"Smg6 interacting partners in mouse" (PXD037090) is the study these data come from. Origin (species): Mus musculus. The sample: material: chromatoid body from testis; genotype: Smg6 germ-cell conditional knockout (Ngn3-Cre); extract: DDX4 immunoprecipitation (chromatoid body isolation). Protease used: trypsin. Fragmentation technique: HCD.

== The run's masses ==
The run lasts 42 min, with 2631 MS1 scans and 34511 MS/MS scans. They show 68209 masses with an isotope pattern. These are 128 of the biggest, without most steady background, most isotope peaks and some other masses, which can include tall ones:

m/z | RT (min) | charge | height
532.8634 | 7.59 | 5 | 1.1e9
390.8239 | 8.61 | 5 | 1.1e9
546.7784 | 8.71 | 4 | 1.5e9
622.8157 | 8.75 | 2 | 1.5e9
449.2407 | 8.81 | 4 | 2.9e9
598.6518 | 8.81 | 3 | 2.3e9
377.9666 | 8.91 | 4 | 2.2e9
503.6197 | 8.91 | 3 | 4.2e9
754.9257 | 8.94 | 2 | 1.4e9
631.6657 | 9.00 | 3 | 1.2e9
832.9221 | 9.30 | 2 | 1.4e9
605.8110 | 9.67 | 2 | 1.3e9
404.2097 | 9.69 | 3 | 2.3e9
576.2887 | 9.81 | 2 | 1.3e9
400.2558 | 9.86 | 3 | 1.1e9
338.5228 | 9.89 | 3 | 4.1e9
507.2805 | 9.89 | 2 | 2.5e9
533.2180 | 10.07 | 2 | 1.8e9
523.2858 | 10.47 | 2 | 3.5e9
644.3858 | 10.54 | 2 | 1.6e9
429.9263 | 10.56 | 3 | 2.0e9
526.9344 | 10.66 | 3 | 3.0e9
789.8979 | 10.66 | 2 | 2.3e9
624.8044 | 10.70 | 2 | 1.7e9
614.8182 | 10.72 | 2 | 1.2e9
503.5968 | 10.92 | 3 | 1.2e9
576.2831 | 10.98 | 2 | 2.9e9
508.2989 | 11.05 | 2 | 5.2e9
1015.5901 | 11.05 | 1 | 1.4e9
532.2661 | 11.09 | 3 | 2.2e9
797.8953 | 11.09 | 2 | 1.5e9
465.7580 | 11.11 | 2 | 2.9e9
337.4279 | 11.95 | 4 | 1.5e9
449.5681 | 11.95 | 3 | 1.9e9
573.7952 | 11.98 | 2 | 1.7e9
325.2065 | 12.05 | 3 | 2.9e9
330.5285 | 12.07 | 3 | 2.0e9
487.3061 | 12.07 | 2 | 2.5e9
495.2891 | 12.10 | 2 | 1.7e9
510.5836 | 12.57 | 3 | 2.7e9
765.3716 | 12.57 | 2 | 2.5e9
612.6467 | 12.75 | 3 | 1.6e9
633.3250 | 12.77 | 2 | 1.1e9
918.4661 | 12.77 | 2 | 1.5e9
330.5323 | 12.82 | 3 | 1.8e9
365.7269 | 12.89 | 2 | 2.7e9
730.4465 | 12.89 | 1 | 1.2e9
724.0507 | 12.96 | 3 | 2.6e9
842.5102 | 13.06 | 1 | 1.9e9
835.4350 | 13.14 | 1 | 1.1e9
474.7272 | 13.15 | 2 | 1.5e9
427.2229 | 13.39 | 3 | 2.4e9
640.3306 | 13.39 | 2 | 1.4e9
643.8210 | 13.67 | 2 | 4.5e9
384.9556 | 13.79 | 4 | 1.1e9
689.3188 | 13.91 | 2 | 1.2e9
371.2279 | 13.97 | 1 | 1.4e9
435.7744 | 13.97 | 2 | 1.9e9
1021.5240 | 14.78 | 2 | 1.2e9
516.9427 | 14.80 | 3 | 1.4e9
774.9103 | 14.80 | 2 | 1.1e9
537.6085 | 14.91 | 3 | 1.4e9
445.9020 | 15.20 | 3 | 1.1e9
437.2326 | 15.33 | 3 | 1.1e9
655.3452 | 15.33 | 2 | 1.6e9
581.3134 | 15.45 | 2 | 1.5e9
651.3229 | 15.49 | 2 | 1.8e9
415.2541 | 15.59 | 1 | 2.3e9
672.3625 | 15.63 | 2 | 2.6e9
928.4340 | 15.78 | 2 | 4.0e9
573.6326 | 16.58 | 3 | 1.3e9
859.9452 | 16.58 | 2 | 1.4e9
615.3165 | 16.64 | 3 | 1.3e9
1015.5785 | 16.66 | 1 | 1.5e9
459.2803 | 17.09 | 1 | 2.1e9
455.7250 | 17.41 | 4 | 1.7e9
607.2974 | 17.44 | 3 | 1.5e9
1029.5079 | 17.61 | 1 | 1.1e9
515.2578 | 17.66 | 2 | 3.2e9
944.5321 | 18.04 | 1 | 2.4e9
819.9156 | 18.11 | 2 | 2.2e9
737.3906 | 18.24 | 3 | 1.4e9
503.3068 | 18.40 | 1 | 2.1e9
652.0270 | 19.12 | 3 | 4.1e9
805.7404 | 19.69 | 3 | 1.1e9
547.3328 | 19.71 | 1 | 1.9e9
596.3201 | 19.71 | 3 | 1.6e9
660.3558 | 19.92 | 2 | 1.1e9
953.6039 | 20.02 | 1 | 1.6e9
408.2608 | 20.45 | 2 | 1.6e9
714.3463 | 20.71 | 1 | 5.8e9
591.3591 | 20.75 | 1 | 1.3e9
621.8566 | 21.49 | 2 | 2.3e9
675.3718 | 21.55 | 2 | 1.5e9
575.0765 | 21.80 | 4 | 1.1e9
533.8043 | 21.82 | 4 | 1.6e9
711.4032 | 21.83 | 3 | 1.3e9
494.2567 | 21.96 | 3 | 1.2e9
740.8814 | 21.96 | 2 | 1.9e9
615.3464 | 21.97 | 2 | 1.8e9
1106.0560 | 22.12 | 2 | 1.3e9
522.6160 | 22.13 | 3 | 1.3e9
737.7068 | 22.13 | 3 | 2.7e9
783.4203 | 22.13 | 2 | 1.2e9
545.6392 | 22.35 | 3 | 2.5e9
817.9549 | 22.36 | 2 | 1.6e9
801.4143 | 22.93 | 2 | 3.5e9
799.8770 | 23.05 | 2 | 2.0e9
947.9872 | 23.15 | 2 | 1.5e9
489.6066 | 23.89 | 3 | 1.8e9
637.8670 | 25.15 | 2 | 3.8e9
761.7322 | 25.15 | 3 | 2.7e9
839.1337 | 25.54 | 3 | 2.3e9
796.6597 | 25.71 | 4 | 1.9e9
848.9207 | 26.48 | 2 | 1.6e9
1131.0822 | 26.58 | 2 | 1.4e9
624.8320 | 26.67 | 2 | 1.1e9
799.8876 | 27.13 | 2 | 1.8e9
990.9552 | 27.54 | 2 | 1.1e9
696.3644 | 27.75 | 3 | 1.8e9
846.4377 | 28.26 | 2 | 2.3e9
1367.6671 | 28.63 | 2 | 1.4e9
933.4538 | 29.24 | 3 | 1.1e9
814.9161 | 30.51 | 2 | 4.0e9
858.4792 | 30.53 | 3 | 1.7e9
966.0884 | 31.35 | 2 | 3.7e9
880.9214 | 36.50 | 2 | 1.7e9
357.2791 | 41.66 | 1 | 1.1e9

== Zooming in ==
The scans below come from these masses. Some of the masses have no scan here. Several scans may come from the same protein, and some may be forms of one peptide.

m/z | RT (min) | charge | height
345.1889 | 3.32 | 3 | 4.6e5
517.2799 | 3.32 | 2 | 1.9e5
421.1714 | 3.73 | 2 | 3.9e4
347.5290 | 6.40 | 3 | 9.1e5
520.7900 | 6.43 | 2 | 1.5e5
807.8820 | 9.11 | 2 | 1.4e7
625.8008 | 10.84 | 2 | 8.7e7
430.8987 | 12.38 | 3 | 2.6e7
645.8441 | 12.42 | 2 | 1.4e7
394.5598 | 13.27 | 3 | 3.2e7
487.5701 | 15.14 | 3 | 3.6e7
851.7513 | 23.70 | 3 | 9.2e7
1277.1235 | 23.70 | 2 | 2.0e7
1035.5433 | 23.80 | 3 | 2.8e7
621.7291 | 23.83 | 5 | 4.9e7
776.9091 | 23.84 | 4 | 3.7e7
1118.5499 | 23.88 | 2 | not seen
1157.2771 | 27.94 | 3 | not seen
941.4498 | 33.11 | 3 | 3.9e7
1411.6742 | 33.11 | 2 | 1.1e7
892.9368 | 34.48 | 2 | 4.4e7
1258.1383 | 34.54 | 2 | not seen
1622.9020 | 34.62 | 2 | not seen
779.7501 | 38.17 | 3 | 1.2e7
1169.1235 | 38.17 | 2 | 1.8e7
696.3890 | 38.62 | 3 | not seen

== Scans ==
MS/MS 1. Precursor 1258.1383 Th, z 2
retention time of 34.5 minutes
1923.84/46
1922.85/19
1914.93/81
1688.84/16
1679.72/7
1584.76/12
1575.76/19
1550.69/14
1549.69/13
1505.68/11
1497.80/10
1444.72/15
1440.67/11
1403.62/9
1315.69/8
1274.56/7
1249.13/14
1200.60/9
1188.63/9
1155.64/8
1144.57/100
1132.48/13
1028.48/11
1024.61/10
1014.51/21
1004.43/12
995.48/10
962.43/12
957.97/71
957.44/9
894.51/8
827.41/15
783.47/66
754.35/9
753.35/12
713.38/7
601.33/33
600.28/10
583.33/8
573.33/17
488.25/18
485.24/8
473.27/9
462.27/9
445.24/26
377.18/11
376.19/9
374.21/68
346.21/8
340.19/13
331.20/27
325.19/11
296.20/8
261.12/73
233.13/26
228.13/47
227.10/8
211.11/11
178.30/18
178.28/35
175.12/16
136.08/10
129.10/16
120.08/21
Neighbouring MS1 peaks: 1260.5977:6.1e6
Match: VQPYLPELMEC(cam)MLQPLKNPSK 0.99
Source protein: Importin-4 (Ipo4, Q8VI75)
Identified fragments: {"129.10": "y1-H2O+", "136.08": "imm. Y", "211.11": "b2-NH3+", "227.10": "internal PE", "228.13": "b2+", "233.13": "internal PY-CO", "261.12": "internal PY", "325.19": "b3+", "331.20": "y3+", "340.19": "internal LPE", "374.21": "internal PYL", "445.24": "y4+", "488.25": "b4+", "573.33": "y5+", "583.33": "b5-H2O+", "601.33": "b5+", "713.38": "internal PYLPEL", "783.47": "y7+", "894.51": "y8-NH3+", "957.97": "y16++", "1014.51": "y17++", "1024.61": "y9+", "1144.57": "y19++", "1155.64": "y10+", "1200.60": "b10+", "1249.13": "parent-H2O++", "1315.69": "y11+", "1444.72": "y12+", "1575.76": "y13+", "1688.84": "y14+", "1914.93": "y16+"}

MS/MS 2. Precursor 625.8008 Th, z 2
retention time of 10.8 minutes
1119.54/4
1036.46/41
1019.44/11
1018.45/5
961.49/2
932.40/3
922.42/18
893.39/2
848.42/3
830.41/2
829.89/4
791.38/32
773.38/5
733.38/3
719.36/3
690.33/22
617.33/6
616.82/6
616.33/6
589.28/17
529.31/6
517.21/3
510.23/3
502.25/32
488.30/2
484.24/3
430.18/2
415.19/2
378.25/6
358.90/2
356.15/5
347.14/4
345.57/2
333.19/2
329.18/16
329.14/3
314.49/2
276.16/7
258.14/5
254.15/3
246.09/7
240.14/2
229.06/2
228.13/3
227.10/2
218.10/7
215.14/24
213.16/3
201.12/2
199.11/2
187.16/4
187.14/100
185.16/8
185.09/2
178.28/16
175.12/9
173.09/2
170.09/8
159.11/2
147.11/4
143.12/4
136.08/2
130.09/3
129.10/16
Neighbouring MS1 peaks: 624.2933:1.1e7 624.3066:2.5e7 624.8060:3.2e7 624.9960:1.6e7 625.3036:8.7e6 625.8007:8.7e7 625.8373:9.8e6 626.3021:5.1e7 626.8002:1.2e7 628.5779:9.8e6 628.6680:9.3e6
Match: TLNMTTSPEEK 0.99
Source protein: GMP synthase [glutamine-hydrolyzing] (Gmps, Q3THK7)
Identified fragments: {"129.10": "y1-H2O+", "130.09": "y1-NH3+", "147.11": "y1+", "185.09": "internal SP", "187.14": "a2+", "215.14": "b2+", "218.10": "internal NM-CO", "227.10": "internal PE", "228.13": "internal LN", "246.09": "internal NM", "258.14": "y2-H2O+", "276.16": "y2+", "329.18": "b3+", "347.14": "internal NMT", "356.15": "internal PEE", "484.24": "y4-H2O+", "502.25": "y4+", "589.28": "y5+", "690.33": "y6+", "773.38": "y7-H2O+", "791.38": "y7+", "922.42": "y8+", "1018.45": "y9-H2O+", "1019.44": "y9-NH3+", "1036.46": "y9+"}

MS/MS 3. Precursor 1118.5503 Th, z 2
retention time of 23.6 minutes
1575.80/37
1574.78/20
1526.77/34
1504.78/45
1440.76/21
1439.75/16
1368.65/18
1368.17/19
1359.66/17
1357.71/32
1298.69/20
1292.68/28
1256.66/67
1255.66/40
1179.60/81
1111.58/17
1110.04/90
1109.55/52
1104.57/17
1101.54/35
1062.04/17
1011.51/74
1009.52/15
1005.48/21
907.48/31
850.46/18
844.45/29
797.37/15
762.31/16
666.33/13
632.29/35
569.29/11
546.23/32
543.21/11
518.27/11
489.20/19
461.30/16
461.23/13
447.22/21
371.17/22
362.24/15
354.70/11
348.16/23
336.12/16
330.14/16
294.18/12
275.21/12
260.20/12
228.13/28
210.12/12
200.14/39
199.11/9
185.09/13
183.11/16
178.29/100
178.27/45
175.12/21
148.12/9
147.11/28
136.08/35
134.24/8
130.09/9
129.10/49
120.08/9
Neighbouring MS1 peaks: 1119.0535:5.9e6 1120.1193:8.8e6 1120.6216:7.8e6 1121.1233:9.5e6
Match: QVYDGFSFIGNTGPYEVSKK 0.99
Source protein: Translin-associated protein X (Tsnax, Q9QZE7)
Identified fragments: {"120.08": "imm. F", "129.10": "y1-H2O+", "130.09": "y1-NH3+", "136.08": "imm. Y", "147.11": "y1+", "200.14": "a2+", "210.12": "b2-H2O+", "228.13": "b2+", "275.21": "y2+", "362.24": "y3+", "461.30": "y4+", "489.20": "b4-NH3+", "850.46": "y7+", "907.48": "y8+", "1104.57": "y10-H2O+", "1109.55": "parent-H2O++", "1110.04": "parent-NH3++", "1179.60": "y11+", "1292.68": "y12+", "1439.75": "y13+", "1440.76": "y13+ M+1", "1526.77": "y14+"}

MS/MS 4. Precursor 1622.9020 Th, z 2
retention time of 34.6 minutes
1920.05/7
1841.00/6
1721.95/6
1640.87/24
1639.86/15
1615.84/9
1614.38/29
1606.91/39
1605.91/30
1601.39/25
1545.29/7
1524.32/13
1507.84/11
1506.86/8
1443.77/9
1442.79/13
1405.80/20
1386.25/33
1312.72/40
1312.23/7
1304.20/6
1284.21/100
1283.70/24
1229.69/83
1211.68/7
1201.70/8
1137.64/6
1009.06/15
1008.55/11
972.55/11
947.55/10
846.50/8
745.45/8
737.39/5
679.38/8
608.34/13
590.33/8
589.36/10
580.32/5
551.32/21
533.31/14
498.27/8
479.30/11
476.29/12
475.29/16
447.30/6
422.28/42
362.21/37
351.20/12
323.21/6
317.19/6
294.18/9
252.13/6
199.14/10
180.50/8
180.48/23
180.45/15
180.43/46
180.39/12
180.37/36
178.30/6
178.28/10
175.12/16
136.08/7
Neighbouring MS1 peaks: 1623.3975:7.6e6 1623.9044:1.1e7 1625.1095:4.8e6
Match: VVYIFGPPVKEPPTDVTPTFLTTGVLSTLR 0.99
Source protein: GMP synthase [glutamine-hydrolyzing] (Gmps, Q3THK7)
Identified fragments: {"136.08": "imm. Y", "175.12": "y1+", "199.14": "b2+", "252.13": "internal GPP", "294.18": "internal PPV", "351.20": "internal GPPV", "362.21": "b3+", "422.28": "internal PPVK", "447.30": "a4+", "475.29": "b4+", "476.29": "y4+", "551.32": "internal PPVKE", "589.36": "y5+", "679.38": "b6+", "745.45": "y7+", "846.50": "y8+", "947.55": "y9+", "972.55": "b9+", "1008.55": "y19++", "1009.06": "y19++ M+1", "1201.70": "a11+", "1211.68": "b11-H2O+", "1229.69": "b11+", "1283.70": "y24++", "1312.23": "y25++", "1405.80": "y13+", "1506.86": "y14+", "1605.91": "y15+", "1606.91": "y15+ M+1", "1614.38": "parent-NH3++", "1639.86": "b15+", "1640.87": "b15+ M+1"}

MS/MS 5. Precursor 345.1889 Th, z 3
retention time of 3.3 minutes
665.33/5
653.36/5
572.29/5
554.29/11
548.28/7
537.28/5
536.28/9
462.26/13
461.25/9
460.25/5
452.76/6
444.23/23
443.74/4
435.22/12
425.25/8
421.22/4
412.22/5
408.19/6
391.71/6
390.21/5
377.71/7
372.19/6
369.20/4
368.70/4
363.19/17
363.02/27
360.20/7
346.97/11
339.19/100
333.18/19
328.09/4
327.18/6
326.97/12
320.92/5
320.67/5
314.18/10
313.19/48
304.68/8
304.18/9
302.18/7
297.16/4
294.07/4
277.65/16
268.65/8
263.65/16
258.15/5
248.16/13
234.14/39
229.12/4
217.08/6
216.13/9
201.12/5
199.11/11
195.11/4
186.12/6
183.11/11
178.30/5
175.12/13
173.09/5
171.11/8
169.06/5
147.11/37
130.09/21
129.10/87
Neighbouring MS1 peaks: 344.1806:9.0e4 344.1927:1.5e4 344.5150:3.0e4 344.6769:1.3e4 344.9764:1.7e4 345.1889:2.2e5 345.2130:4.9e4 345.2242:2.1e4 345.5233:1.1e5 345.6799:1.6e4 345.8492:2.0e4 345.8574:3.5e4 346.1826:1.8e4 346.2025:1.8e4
Match: EGKKEVESK 0.99
Source protein: PC4 and SFRS1-interacting protein (Psip1, Q99JF8)
Identified fragments: {"129.10": "y1-H2O+", "130.09": "y1-NH3+", "147.11": "y1+", "169.06": "b2-H2O+", "173.09": "y3-H2O++", "186.12": "internal GK", "201.12": "internal EV-CO", "216.13": "y2-H2O+", "217.08": "internal ES", "229.12": "internal EV", "234.14": "y2+", "258.15": "internal KE", "277.65": "b5-H2O++", "297.16": "b3-H2O+", "302.18": "y8+++", "339.19": "parent-H2O+++", "360.20": "y6++", "363.19": "y3+", "391.71": "b7-H2O++", "425.25": "b4-H2O+", "435.22": "b8-H2O++", "444.23": "b8++", "452.76": "y8++", "462.26": "y4+", "554.29": "b5-H2O+", "653.36": "b6-H2O+"}

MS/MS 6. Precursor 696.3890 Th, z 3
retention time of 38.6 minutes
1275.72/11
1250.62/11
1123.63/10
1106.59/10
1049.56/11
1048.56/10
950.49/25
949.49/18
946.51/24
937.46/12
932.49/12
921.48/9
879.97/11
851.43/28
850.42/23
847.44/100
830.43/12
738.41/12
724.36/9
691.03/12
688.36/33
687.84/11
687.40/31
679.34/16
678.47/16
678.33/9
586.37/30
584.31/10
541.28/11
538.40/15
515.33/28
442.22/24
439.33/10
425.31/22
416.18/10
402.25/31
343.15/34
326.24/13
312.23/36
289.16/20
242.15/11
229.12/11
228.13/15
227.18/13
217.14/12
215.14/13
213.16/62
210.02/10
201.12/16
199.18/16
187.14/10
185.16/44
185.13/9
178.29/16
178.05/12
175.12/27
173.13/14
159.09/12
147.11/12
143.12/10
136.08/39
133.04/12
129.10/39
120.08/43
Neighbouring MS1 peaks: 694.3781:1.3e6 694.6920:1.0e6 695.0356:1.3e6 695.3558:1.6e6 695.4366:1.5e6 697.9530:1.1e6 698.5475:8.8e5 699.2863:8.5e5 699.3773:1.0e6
Match: VLVLLSGGVDSTVC(cam)TALLNR 0.99
Source protein: GMP synthase [glutamine-hydrolyzing] (Gmps, Q3THK7)
Identified fragments: {"133.04": "imm. C(cam)", "175.12": "y1+", "185.16": "a2+", "213.16": "b2+", "289.16": "y2+", "312.23": "b3+", "326.24": "internal LVL", "402.25": "y3+", "425.31": "b4+", "439.33": "internal LVLL", "515.33": "y4+", "538.40": "b5+", "586.37": "y5+", "847.44": "y7+", "946.51": "y8+", "1123.63": "b12-H2O+"}

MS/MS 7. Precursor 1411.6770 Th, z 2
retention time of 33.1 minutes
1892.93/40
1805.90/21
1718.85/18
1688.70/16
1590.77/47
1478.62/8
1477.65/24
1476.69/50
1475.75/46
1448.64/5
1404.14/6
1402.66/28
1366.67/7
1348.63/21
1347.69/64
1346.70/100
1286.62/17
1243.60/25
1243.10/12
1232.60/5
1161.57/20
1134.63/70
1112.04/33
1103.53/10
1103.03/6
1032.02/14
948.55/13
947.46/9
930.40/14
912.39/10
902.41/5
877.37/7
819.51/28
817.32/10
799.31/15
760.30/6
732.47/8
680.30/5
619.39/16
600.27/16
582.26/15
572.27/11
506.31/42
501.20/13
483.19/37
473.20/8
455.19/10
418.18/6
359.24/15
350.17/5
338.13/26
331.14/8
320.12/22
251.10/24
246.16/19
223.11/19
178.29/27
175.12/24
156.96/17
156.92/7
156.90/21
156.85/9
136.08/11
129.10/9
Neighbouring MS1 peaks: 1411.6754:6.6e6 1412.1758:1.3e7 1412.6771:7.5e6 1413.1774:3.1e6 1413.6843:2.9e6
Match: SYSYVC(cam)GISSKDEPDWESLIFLAR 0.99
Source protein: GMP synthase [glutamine-hydrolyzing] (Gmps, Q3THK7)
Identified fragments: {"136.08": "imm. Y", "175.12": "y1+", "223.11": "a2+", "246.16": "y2+", "251.10": "b2+", "320.12": "b3-H2O+", "331.14": "internal C(cam)GI", "338.13": "b3+", "350.17": "internal SYV", "359.24": "y3+", "473.20": "a4+", "483.19": "b4-H2O+", "501.20": "b4+", "506.31": "y4+", "572.27": "a5+", "582.26": "b5-H2O+", "600.27": "b5+", "619.39": "y5+", "732.47": "y6+", "760.30": "b6+", "799.31": "b7-H2O+", "817.32": "b7+", "819.51": "y7+", "902.41": "a8+", "912.39": "b8-H2O+", "930.40": "b8+", "948.55": "y8+", "1032.02": "y18++", "1103.03": "y19-H2O++", "1103.53": "y19-NH3++", "1112.04": "y19++", "1134.63": "y9+", "1161.57": "y20++", "1243.10": "y21++", "1243.60": "y21++ M+1", "1286.62": "y22++", "1346.70": "y11+", "1402.66": "parent-H2O++", "1475.75": "y12+", "1590.77": "y13+", "1688.70": "b15+", "1718.85": "y14+", "1805.90": "y15+", "1892.93": "y16+"}

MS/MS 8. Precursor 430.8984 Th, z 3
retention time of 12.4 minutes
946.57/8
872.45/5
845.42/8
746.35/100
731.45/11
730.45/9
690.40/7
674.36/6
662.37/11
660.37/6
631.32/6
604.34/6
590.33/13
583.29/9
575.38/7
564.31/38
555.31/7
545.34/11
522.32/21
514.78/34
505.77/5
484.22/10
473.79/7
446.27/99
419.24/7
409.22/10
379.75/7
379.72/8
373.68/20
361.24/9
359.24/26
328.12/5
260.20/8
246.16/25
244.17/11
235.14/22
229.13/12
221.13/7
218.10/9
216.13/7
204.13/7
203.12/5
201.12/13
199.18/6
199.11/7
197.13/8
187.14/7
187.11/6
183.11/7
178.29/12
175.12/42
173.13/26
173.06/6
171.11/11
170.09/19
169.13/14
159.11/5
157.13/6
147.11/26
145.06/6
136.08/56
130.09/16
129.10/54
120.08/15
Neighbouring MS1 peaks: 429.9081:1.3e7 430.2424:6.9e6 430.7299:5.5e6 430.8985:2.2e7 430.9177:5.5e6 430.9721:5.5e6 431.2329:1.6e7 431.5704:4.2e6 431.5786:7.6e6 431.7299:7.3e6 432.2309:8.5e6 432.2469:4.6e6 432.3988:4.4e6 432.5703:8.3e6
Match: YVRPDDVSLAR 0.99
Source protein: Importin-4 (Ipo4, Q8VI75)
Identified fragments: {"136.08": "imm. Y", "159.11": "internal VS-CO", "173.13": "internal SL-CO", "175.12": "y1+", "183.11": "internal SL-H2O", "187.11": "internal VS", "201.12": "internal SL", "229.13": "y2-NH3+", "235.14": "a2+", "246.16": "y2+", "328.12": "internal PDD", "359.24": "y3+", "373.68": "b6++", "419.24": "b3+", "446.27": "y4+", "484.22": "internal RPDD", "505.77": "y9-H2O++", "514.78": "y9++", "545.34": "y5+", "555.31": "y10-H2O++", "564.31": "y10++", "631.32": "b5+", "660.37": "y6+", "746.35": "b6+", "845.42": "b7+", "872.45": "y8+"}

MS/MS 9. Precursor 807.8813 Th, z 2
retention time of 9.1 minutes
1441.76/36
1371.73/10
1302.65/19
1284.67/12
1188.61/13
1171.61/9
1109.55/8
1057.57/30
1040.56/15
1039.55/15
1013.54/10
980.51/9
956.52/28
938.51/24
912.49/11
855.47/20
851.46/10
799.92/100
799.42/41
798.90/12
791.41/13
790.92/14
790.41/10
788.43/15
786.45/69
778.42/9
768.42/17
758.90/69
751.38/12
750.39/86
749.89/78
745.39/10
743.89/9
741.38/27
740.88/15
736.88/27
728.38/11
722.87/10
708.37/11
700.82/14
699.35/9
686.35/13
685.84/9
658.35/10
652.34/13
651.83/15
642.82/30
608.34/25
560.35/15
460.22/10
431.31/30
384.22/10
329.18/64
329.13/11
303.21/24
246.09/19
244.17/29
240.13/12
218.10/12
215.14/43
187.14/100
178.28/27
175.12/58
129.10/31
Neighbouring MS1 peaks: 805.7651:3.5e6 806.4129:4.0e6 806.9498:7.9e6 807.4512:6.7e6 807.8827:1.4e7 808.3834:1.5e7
Match: TLNMTTS(ph)PEEKRK 0.98
Source protein: GMP synthase [glutamine-hydrolyzing] (Gmps, Q3THK7)
Identified fragments: {"129.10": "y1-H2O+", "187.14": "a2+", "215.14": "b2+", "303.21": "y2+", "329.18": "b3+", "431.31": "y3+", "460.22": "b4+", "560.35": "y4+", "651.83": "y11-H3PO4++", "685.84": "b12-H3PO4++", "686.35": "b12-H3PO4++ M+1", "700.82": "y11++", "708.37": "y12-H3PO4++", "758.90": "parent-H3PO4++", "786.45": "y6+", "855.47": "y7-H3PO4+", "956.52": "y8-H3PO4+", "1057.57": "y9-H3PO4+", "1188.61": "y10-H3PO4+", "1302.65": "y11-H3PO4+"}

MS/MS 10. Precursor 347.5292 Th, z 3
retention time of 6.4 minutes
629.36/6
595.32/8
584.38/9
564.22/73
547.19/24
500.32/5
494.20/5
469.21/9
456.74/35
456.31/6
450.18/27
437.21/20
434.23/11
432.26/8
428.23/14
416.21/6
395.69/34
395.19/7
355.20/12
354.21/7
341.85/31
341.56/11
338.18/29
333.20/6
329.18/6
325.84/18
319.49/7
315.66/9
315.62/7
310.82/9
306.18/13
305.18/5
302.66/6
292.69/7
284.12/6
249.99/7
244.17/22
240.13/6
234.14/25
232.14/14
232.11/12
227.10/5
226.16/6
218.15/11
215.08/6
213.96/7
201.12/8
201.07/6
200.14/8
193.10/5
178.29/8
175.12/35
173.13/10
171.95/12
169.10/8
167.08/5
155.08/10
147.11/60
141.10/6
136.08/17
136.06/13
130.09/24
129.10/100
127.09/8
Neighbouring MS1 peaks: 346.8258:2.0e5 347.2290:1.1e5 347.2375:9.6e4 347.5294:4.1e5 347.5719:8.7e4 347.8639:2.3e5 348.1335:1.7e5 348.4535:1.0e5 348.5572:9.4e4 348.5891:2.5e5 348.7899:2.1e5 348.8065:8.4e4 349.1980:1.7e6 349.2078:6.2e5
Match: KGPEEKQPK 0.99
Source protein: PC4 and SFRS1-interacting protein (Psip1, Q99JF8)
Identified fragments: {"129.10": "y1-H2O+", "130.09": "y1-NH3+", "147.11": "y1+", "169.10": "b2-NH3+", "226.16": "y2-H2O+", "244.17": "y2+", "284.12": "internal GPE", "306.18": "y5-H2O++", "341.85": "parent-NH3+++", "354.21": "y3-H2O+", "355.20": "y3-NH3+", "395.19": "b4-NH3+", "428.23": "y7++", "456.74": "y8++", "500.32": "y4+", "629.36": "y5+"}

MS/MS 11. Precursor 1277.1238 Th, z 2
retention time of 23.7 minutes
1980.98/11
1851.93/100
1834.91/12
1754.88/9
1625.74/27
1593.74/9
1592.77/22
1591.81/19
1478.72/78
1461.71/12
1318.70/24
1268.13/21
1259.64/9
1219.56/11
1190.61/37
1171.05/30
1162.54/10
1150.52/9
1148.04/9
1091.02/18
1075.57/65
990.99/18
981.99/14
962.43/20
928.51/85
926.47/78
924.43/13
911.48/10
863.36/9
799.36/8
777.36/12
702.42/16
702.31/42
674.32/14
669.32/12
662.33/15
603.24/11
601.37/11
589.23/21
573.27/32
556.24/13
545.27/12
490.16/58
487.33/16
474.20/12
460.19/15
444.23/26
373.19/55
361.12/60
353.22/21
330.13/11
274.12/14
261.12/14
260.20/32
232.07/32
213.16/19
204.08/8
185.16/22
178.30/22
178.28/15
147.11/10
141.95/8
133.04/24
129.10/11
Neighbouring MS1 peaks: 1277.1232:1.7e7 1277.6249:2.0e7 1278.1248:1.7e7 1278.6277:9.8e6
Match: VIC(cam)AEEPYIC(cam)KDFPETNNILK 0.99
Source protein: GMP synthase [glutamine-hydrolyzing] (Gmps, Q3THK7)
Identified fragments: {"129.10": "y1-H2O+", "133.04": "imm. C(cam)", "147.11": "y1+", "185.16": "a2+", "204.08": "internal C(cam)A-CO", "213.16": "b2+", "232.07": "internal C(cam)A", "260.20": "y2+", "261.12": "internal PY", "274.12": "internal IC(cam)", "330.13": "internal AEE", "361.12": "internal C(cam)AE", "373.19": "b3+", "444.23": "b4+", "474.20": "internal IC(cam)AE", "487.33": "y4+", "490.16": "internal C(cam)AEE", "545.27": "a5+", "556.24": "internal PETNN", "573.27": "b5+", "601.37": "y5+", "662.33": "internal PYIC(cam)K", "669.32": "internal PETNNI", "674.32": "a6+", "702.31": "b6+", "702.42": "y6+", "777.36": "internal PYIC(cam)KD", "799.36": "b7+", "911.48": "y8-NH3+", "926.47": "y15++", "928.51": "y8+", "962.43": "b8+", "981.99": "y16-H2O++", "990.99": "y16++", "1075.57": "y9+", "1162.54": "y19-NH3++", "1171.05": "y19++", "1190.61": "y10+", "1268.13": "parent-H2O++", "1318.70": "y11+", "1461.71": "y12-NH3+", "1478.72": "y12+", "1591.81": "y13+", "1625.74": "b13+", "1754.88": "y14+", "1834.91": "y15-NH3+", "1851.93": "y15+", "1980.98": "y16+"}

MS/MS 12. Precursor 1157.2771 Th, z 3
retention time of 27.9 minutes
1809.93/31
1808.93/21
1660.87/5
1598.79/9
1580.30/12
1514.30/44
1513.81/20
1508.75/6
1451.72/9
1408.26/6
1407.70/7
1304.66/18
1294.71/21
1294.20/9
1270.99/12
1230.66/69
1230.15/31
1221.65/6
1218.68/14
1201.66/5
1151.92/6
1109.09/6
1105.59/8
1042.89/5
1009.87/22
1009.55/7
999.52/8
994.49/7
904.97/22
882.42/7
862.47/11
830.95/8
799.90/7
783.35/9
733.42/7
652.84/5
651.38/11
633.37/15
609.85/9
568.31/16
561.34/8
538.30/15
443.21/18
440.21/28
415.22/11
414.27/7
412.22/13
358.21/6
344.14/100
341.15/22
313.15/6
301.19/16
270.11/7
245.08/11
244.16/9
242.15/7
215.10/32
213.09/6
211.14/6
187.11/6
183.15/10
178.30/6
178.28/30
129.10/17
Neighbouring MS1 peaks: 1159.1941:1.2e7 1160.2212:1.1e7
Match: VDEVPDGAVKPPTNKLPIFFFGTHETAFLGPK isolated at M+1 0.80; or VDEVPDGAVKPPTN(deam)KLPIFFFGTHETAFLGPK 0.05
The 1 Da shift has two readings: isotope or deamidation.
Source protein: PC4 and SFRS1-interacting protein (Psip1, Q99JF8)
Identified fragments (top candidate): {"129.10": "y1-H2O+", "183.15": "internal LP-CO", "187.11": "a2+", "211.14": "internal LP", "213.09": "internal PD", "215.10": "b2+", "244.16": "y2+", "245.08": "internal DE", "270.11": "internal PDG", "301.19": "y3+", "313.15": "internal PTN", "341.15": "internal PDGA", "344.14": "b3+", "358.21": "y7-H2O++", "414.27": "y4+", "415.22": "a4+", "440.21": "internal PDGAV", "443.21": "b4+", "538.30": "internal PPTNK", "561.34": "y5+", "568.31": "internal PDGAVK", "651.38": "internal PPTNKL", "652.84": "y12++", "733.42": "y7+", "783.35": "b8+", "799.90": "y14++", "830.95": "b16++", "862.47": "y8+", "882.42": "b9+", "904.97": "y16++", "999.52": "y9+", "1009.55": "b19++", "1221.65": "y22-NH3++", "1230.15": "y22++", "1230.66": "y22++ M+1", "1294.20": "y23++", "1294.71": "y23++ M+1", "1304.66": "y12+", "1451.72": "y13+", "1513.81": "y28++", "1514.30": "y28++ M+1", "1598.79": "y14+", "1808.93": "y16+", "1809.93": "y16+ M+1"}

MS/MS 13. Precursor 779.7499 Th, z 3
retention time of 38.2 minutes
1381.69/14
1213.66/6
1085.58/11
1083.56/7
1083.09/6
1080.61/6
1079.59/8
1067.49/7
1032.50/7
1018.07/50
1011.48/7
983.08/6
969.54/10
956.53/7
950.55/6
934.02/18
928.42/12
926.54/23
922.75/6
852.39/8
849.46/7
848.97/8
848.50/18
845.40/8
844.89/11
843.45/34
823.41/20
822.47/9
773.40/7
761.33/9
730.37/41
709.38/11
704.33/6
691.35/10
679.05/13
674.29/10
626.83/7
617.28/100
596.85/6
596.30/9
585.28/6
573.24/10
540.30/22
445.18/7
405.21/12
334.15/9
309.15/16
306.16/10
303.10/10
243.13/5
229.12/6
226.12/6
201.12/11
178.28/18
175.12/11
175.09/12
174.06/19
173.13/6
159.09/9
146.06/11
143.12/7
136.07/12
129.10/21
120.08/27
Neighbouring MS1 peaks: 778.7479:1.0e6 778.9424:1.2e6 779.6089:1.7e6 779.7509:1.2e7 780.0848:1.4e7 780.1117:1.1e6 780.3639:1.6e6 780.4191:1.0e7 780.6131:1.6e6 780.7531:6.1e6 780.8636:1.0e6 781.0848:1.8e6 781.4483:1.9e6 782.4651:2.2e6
Match: (ac)-MEPAGLEQILKELLLPDTER 0.99
Source protein: Importin-4 (Ipo4, Q8VI75)
Identified fragments: {"146.06": "a1+", "174.06": "b1+", "175.12": "y1+", "226.12": "internal PAG", "243.13": "internal LE", "303.10": "b2+", "309.15": "y5++", "405.21": "y3+", "596.30": "internal PAGLEQ", "617.28": "y5+", "626.83": "b11++", "679.05": "y18+++", "691.35": "b12++", "730.37": "y6+", "843.45": "y7+", "848.97": "y14++", "934.02": "y16++", "956.53": "y8+", "969.54": "y17++", "1011.48": "b9+", "1018.07": "y18++", "1085.58": "y9+", "1381.69": "b12+"}

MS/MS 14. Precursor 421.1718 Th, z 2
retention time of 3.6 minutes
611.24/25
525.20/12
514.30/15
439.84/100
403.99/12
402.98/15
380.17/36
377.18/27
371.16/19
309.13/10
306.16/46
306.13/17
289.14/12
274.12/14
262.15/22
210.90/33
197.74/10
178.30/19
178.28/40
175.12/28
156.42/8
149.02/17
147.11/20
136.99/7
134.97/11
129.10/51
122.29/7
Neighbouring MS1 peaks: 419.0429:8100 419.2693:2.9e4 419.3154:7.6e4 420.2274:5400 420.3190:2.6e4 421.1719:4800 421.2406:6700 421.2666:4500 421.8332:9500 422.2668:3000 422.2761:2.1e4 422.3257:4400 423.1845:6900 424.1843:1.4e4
Match: ETSM(ox)DSR 0.98
Source protein: PC4 and SFRS1-interacting protein (Psip1, Q99JF8)
Identified fragments: {"175.12": "y1+", "262.15": "y2+", "274.12": "y5-CH4SO++", "306.13": "y5++", "377.18": "y3+", "611.24": "y5+"}

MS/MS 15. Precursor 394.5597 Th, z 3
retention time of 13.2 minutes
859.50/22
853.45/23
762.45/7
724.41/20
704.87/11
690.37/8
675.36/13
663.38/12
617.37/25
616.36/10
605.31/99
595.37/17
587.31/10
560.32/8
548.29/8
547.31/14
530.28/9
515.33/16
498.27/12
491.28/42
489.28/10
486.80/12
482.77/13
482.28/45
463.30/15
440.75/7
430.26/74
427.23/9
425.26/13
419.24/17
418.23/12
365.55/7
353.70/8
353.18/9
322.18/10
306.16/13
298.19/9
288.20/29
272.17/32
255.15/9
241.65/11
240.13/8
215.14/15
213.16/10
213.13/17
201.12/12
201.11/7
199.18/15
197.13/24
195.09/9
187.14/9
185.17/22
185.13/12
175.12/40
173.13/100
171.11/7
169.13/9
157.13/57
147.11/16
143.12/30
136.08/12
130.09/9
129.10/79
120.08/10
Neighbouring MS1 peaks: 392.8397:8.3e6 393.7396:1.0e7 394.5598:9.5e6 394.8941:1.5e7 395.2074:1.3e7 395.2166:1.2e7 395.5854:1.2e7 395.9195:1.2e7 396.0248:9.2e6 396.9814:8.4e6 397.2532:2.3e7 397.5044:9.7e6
Match: SLKEELGHLR 0.99
Source protein: Centrosomal protein CCDC61 (Ccdc61, Q3UJV1)
Identified fragments: {"173.13": "a2+", "175.12": "y1+", "201.12": "b2+", "213.13": "y3++", "241.65": "y4++", "288.20": "y2+", "298.19": "y5++", "353.70": "y6-H2O++", "365.55": "y9+++", "418.23": "y7-H2O++", "425.26": "y3+", "427.23": "y7++", "482.28": "y4+", "482.77": "y8-NH3++", "491.28": "y8++", "587.31": "b5+", "595.37": "y5+", "724.41": "y6+", "853.45": "y7+"}

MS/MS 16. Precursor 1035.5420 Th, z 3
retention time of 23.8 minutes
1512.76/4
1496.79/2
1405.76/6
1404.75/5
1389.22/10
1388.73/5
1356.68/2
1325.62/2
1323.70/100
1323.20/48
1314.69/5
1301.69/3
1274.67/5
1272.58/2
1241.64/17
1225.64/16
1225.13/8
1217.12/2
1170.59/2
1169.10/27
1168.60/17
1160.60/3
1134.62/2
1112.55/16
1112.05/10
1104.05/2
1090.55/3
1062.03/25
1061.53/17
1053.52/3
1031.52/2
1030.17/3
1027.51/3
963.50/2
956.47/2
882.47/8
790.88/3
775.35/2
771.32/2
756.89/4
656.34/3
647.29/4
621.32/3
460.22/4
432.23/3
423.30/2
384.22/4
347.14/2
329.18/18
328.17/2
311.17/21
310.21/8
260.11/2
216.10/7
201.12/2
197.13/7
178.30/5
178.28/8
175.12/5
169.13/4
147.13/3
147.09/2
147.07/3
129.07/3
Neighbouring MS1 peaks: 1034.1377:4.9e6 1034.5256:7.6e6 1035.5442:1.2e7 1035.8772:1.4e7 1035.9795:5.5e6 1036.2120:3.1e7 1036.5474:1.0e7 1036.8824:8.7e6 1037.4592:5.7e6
Match: ISQMPVILTPLHFDRDPLQKQPSC(cam)QR 0.99
Source protein: GMP synthase [glutamine-hydrolyzing] (Gmps, Q3THK7)
Identified fragments: {"175.12": "y1+", "201.12": "b2+", "310.21": "internal PVI", "311.17": "b3-H2O+", "328.17": "internal MPV", "329.18": "b3+", "347.14": "internal SQM", "423.30": "internal PVIL", "432.23": "a4+", "460.22": "b4+", "621.32": "y10++", "647.29": "y5+", "656.34": "b6+", "756.89": "y12++", "775.35": "y6+", "956.47": "y15++", "1031.52": "y8+", "1061.53": "y17++", "1062.03": "y17++ M+1", "1112.05": "y18++", "1112.55": "y18++ M+1", "1168.60": "y19++", "1169.10": "y19++ M+1", "1225.13": "y20++", "1225.64": "y20++ M+1", "1241.64": "y10+", "1274.67": "y21++", "1314.69": "y22-NH3++", "1323.20": "y22++", "1323.70": "y22++ M+1", "1356.68": "y11+", "1388.73": "y23++", "1512.76": "y12+"}

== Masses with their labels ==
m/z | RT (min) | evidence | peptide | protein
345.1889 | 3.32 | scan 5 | EGKKEVESK | Psip1
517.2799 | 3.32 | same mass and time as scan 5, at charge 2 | EGKKEVESK | Psip1
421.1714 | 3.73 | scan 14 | ETSM(ox)DSR | Psip1
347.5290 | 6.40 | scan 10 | KGPEEKQPK | Psip1
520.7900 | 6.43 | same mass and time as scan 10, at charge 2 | KGPEEKQPK | Psip1
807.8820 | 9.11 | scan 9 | TLNMTTS(ph)PEEKRK | Gmps
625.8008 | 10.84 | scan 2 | TLNMTTSPEEK | Gmps
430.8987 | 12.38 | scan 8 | YVRPDDVSLAR | Ipo4
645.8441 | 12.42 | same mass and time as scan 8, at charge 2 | YVRPDDVSLAR | Ipo4
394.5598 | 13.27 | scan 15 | SLKEELGHLR | Ccdc61
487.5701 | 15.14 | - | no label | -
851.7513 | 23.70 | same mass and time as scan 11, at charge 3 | VIC(cam)AEEPYIC(cam)KDFPETNNILK | Gmps
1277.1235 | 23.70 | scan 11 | VIC(cam)AEEPYIC(cam)KDFPETNNILK | Gmps
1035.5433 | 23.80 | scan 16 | ISQMPVILTPLHFDRDPLQKQPSC(cam)QR | Gmps
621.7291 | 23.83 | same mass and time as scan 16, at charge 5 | ISQMPVILTPLHFDRDPLQKQPSC(cam)QR | Gmps
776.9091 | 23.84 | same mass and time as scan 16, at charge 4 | ISQMPVILTPLHFDRDPLQKQPSC(cam)QR | Gmps
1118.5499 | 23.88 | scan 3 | QVYDGFSFIGNTGPYEVSKK | Tsnax
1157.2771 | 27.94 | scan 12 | VDEVPDGAVKPPTNKLPIFFFGTHETAFLGPK isolated at M+1 (uncertain) | Psip1
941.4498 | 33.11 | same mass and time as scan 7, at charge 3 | SYSYVC(cam)GISSKDEPDWESLIFLAR | Gmps
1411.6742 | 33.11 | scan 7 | SYSYVC(cam)GISSKDEPDWESLIFLAR | Gmps
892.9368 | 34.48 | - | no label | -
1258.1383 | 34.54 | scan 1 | VQPYLPELMEC(cam)MLQPLKNPSK | Ipo4
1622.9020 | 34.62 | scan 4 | VVYIFGPPVKEPPTDVTPTFLTTGVLSTLR | Gmps
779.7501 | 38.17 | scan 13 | (ac)-MEPAGLEQILKELLLPDTER | Ipo4
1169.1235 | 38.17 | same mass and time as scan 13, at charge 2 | (ac)-MEPAGLEQILKELLLPDTER | Ipo4
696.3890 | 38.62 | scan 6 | VLVLLSGGVDSTVC(cam)TALLNR | Gmps

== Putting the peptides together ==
- Scans 1, 8 and 13: 3 peptides of Importin-4 (Ipo4, Q8VI75). These scans cover residues 1-20, 190-200 and 473-493 of its 1082 residues.
- Scans 2, 4, 6, 7, 9, 11 and 16: 7 peptides of GMP synthase [glutamine-hydrolyzing] (Gmps, Q3THK7). These scans cover residues 239-258, 326-338, 447-467, 525-548, 560-589 and 608-633 of its 693 residues.
- Scans 5, 10, 12 and 14: 4 peptides of PC4 and SFRS1-interacting protein (Psip1, Q99JF8). These scans cover residues 25-56, 219-227, 251-259 and 343-349 of its 528 residues.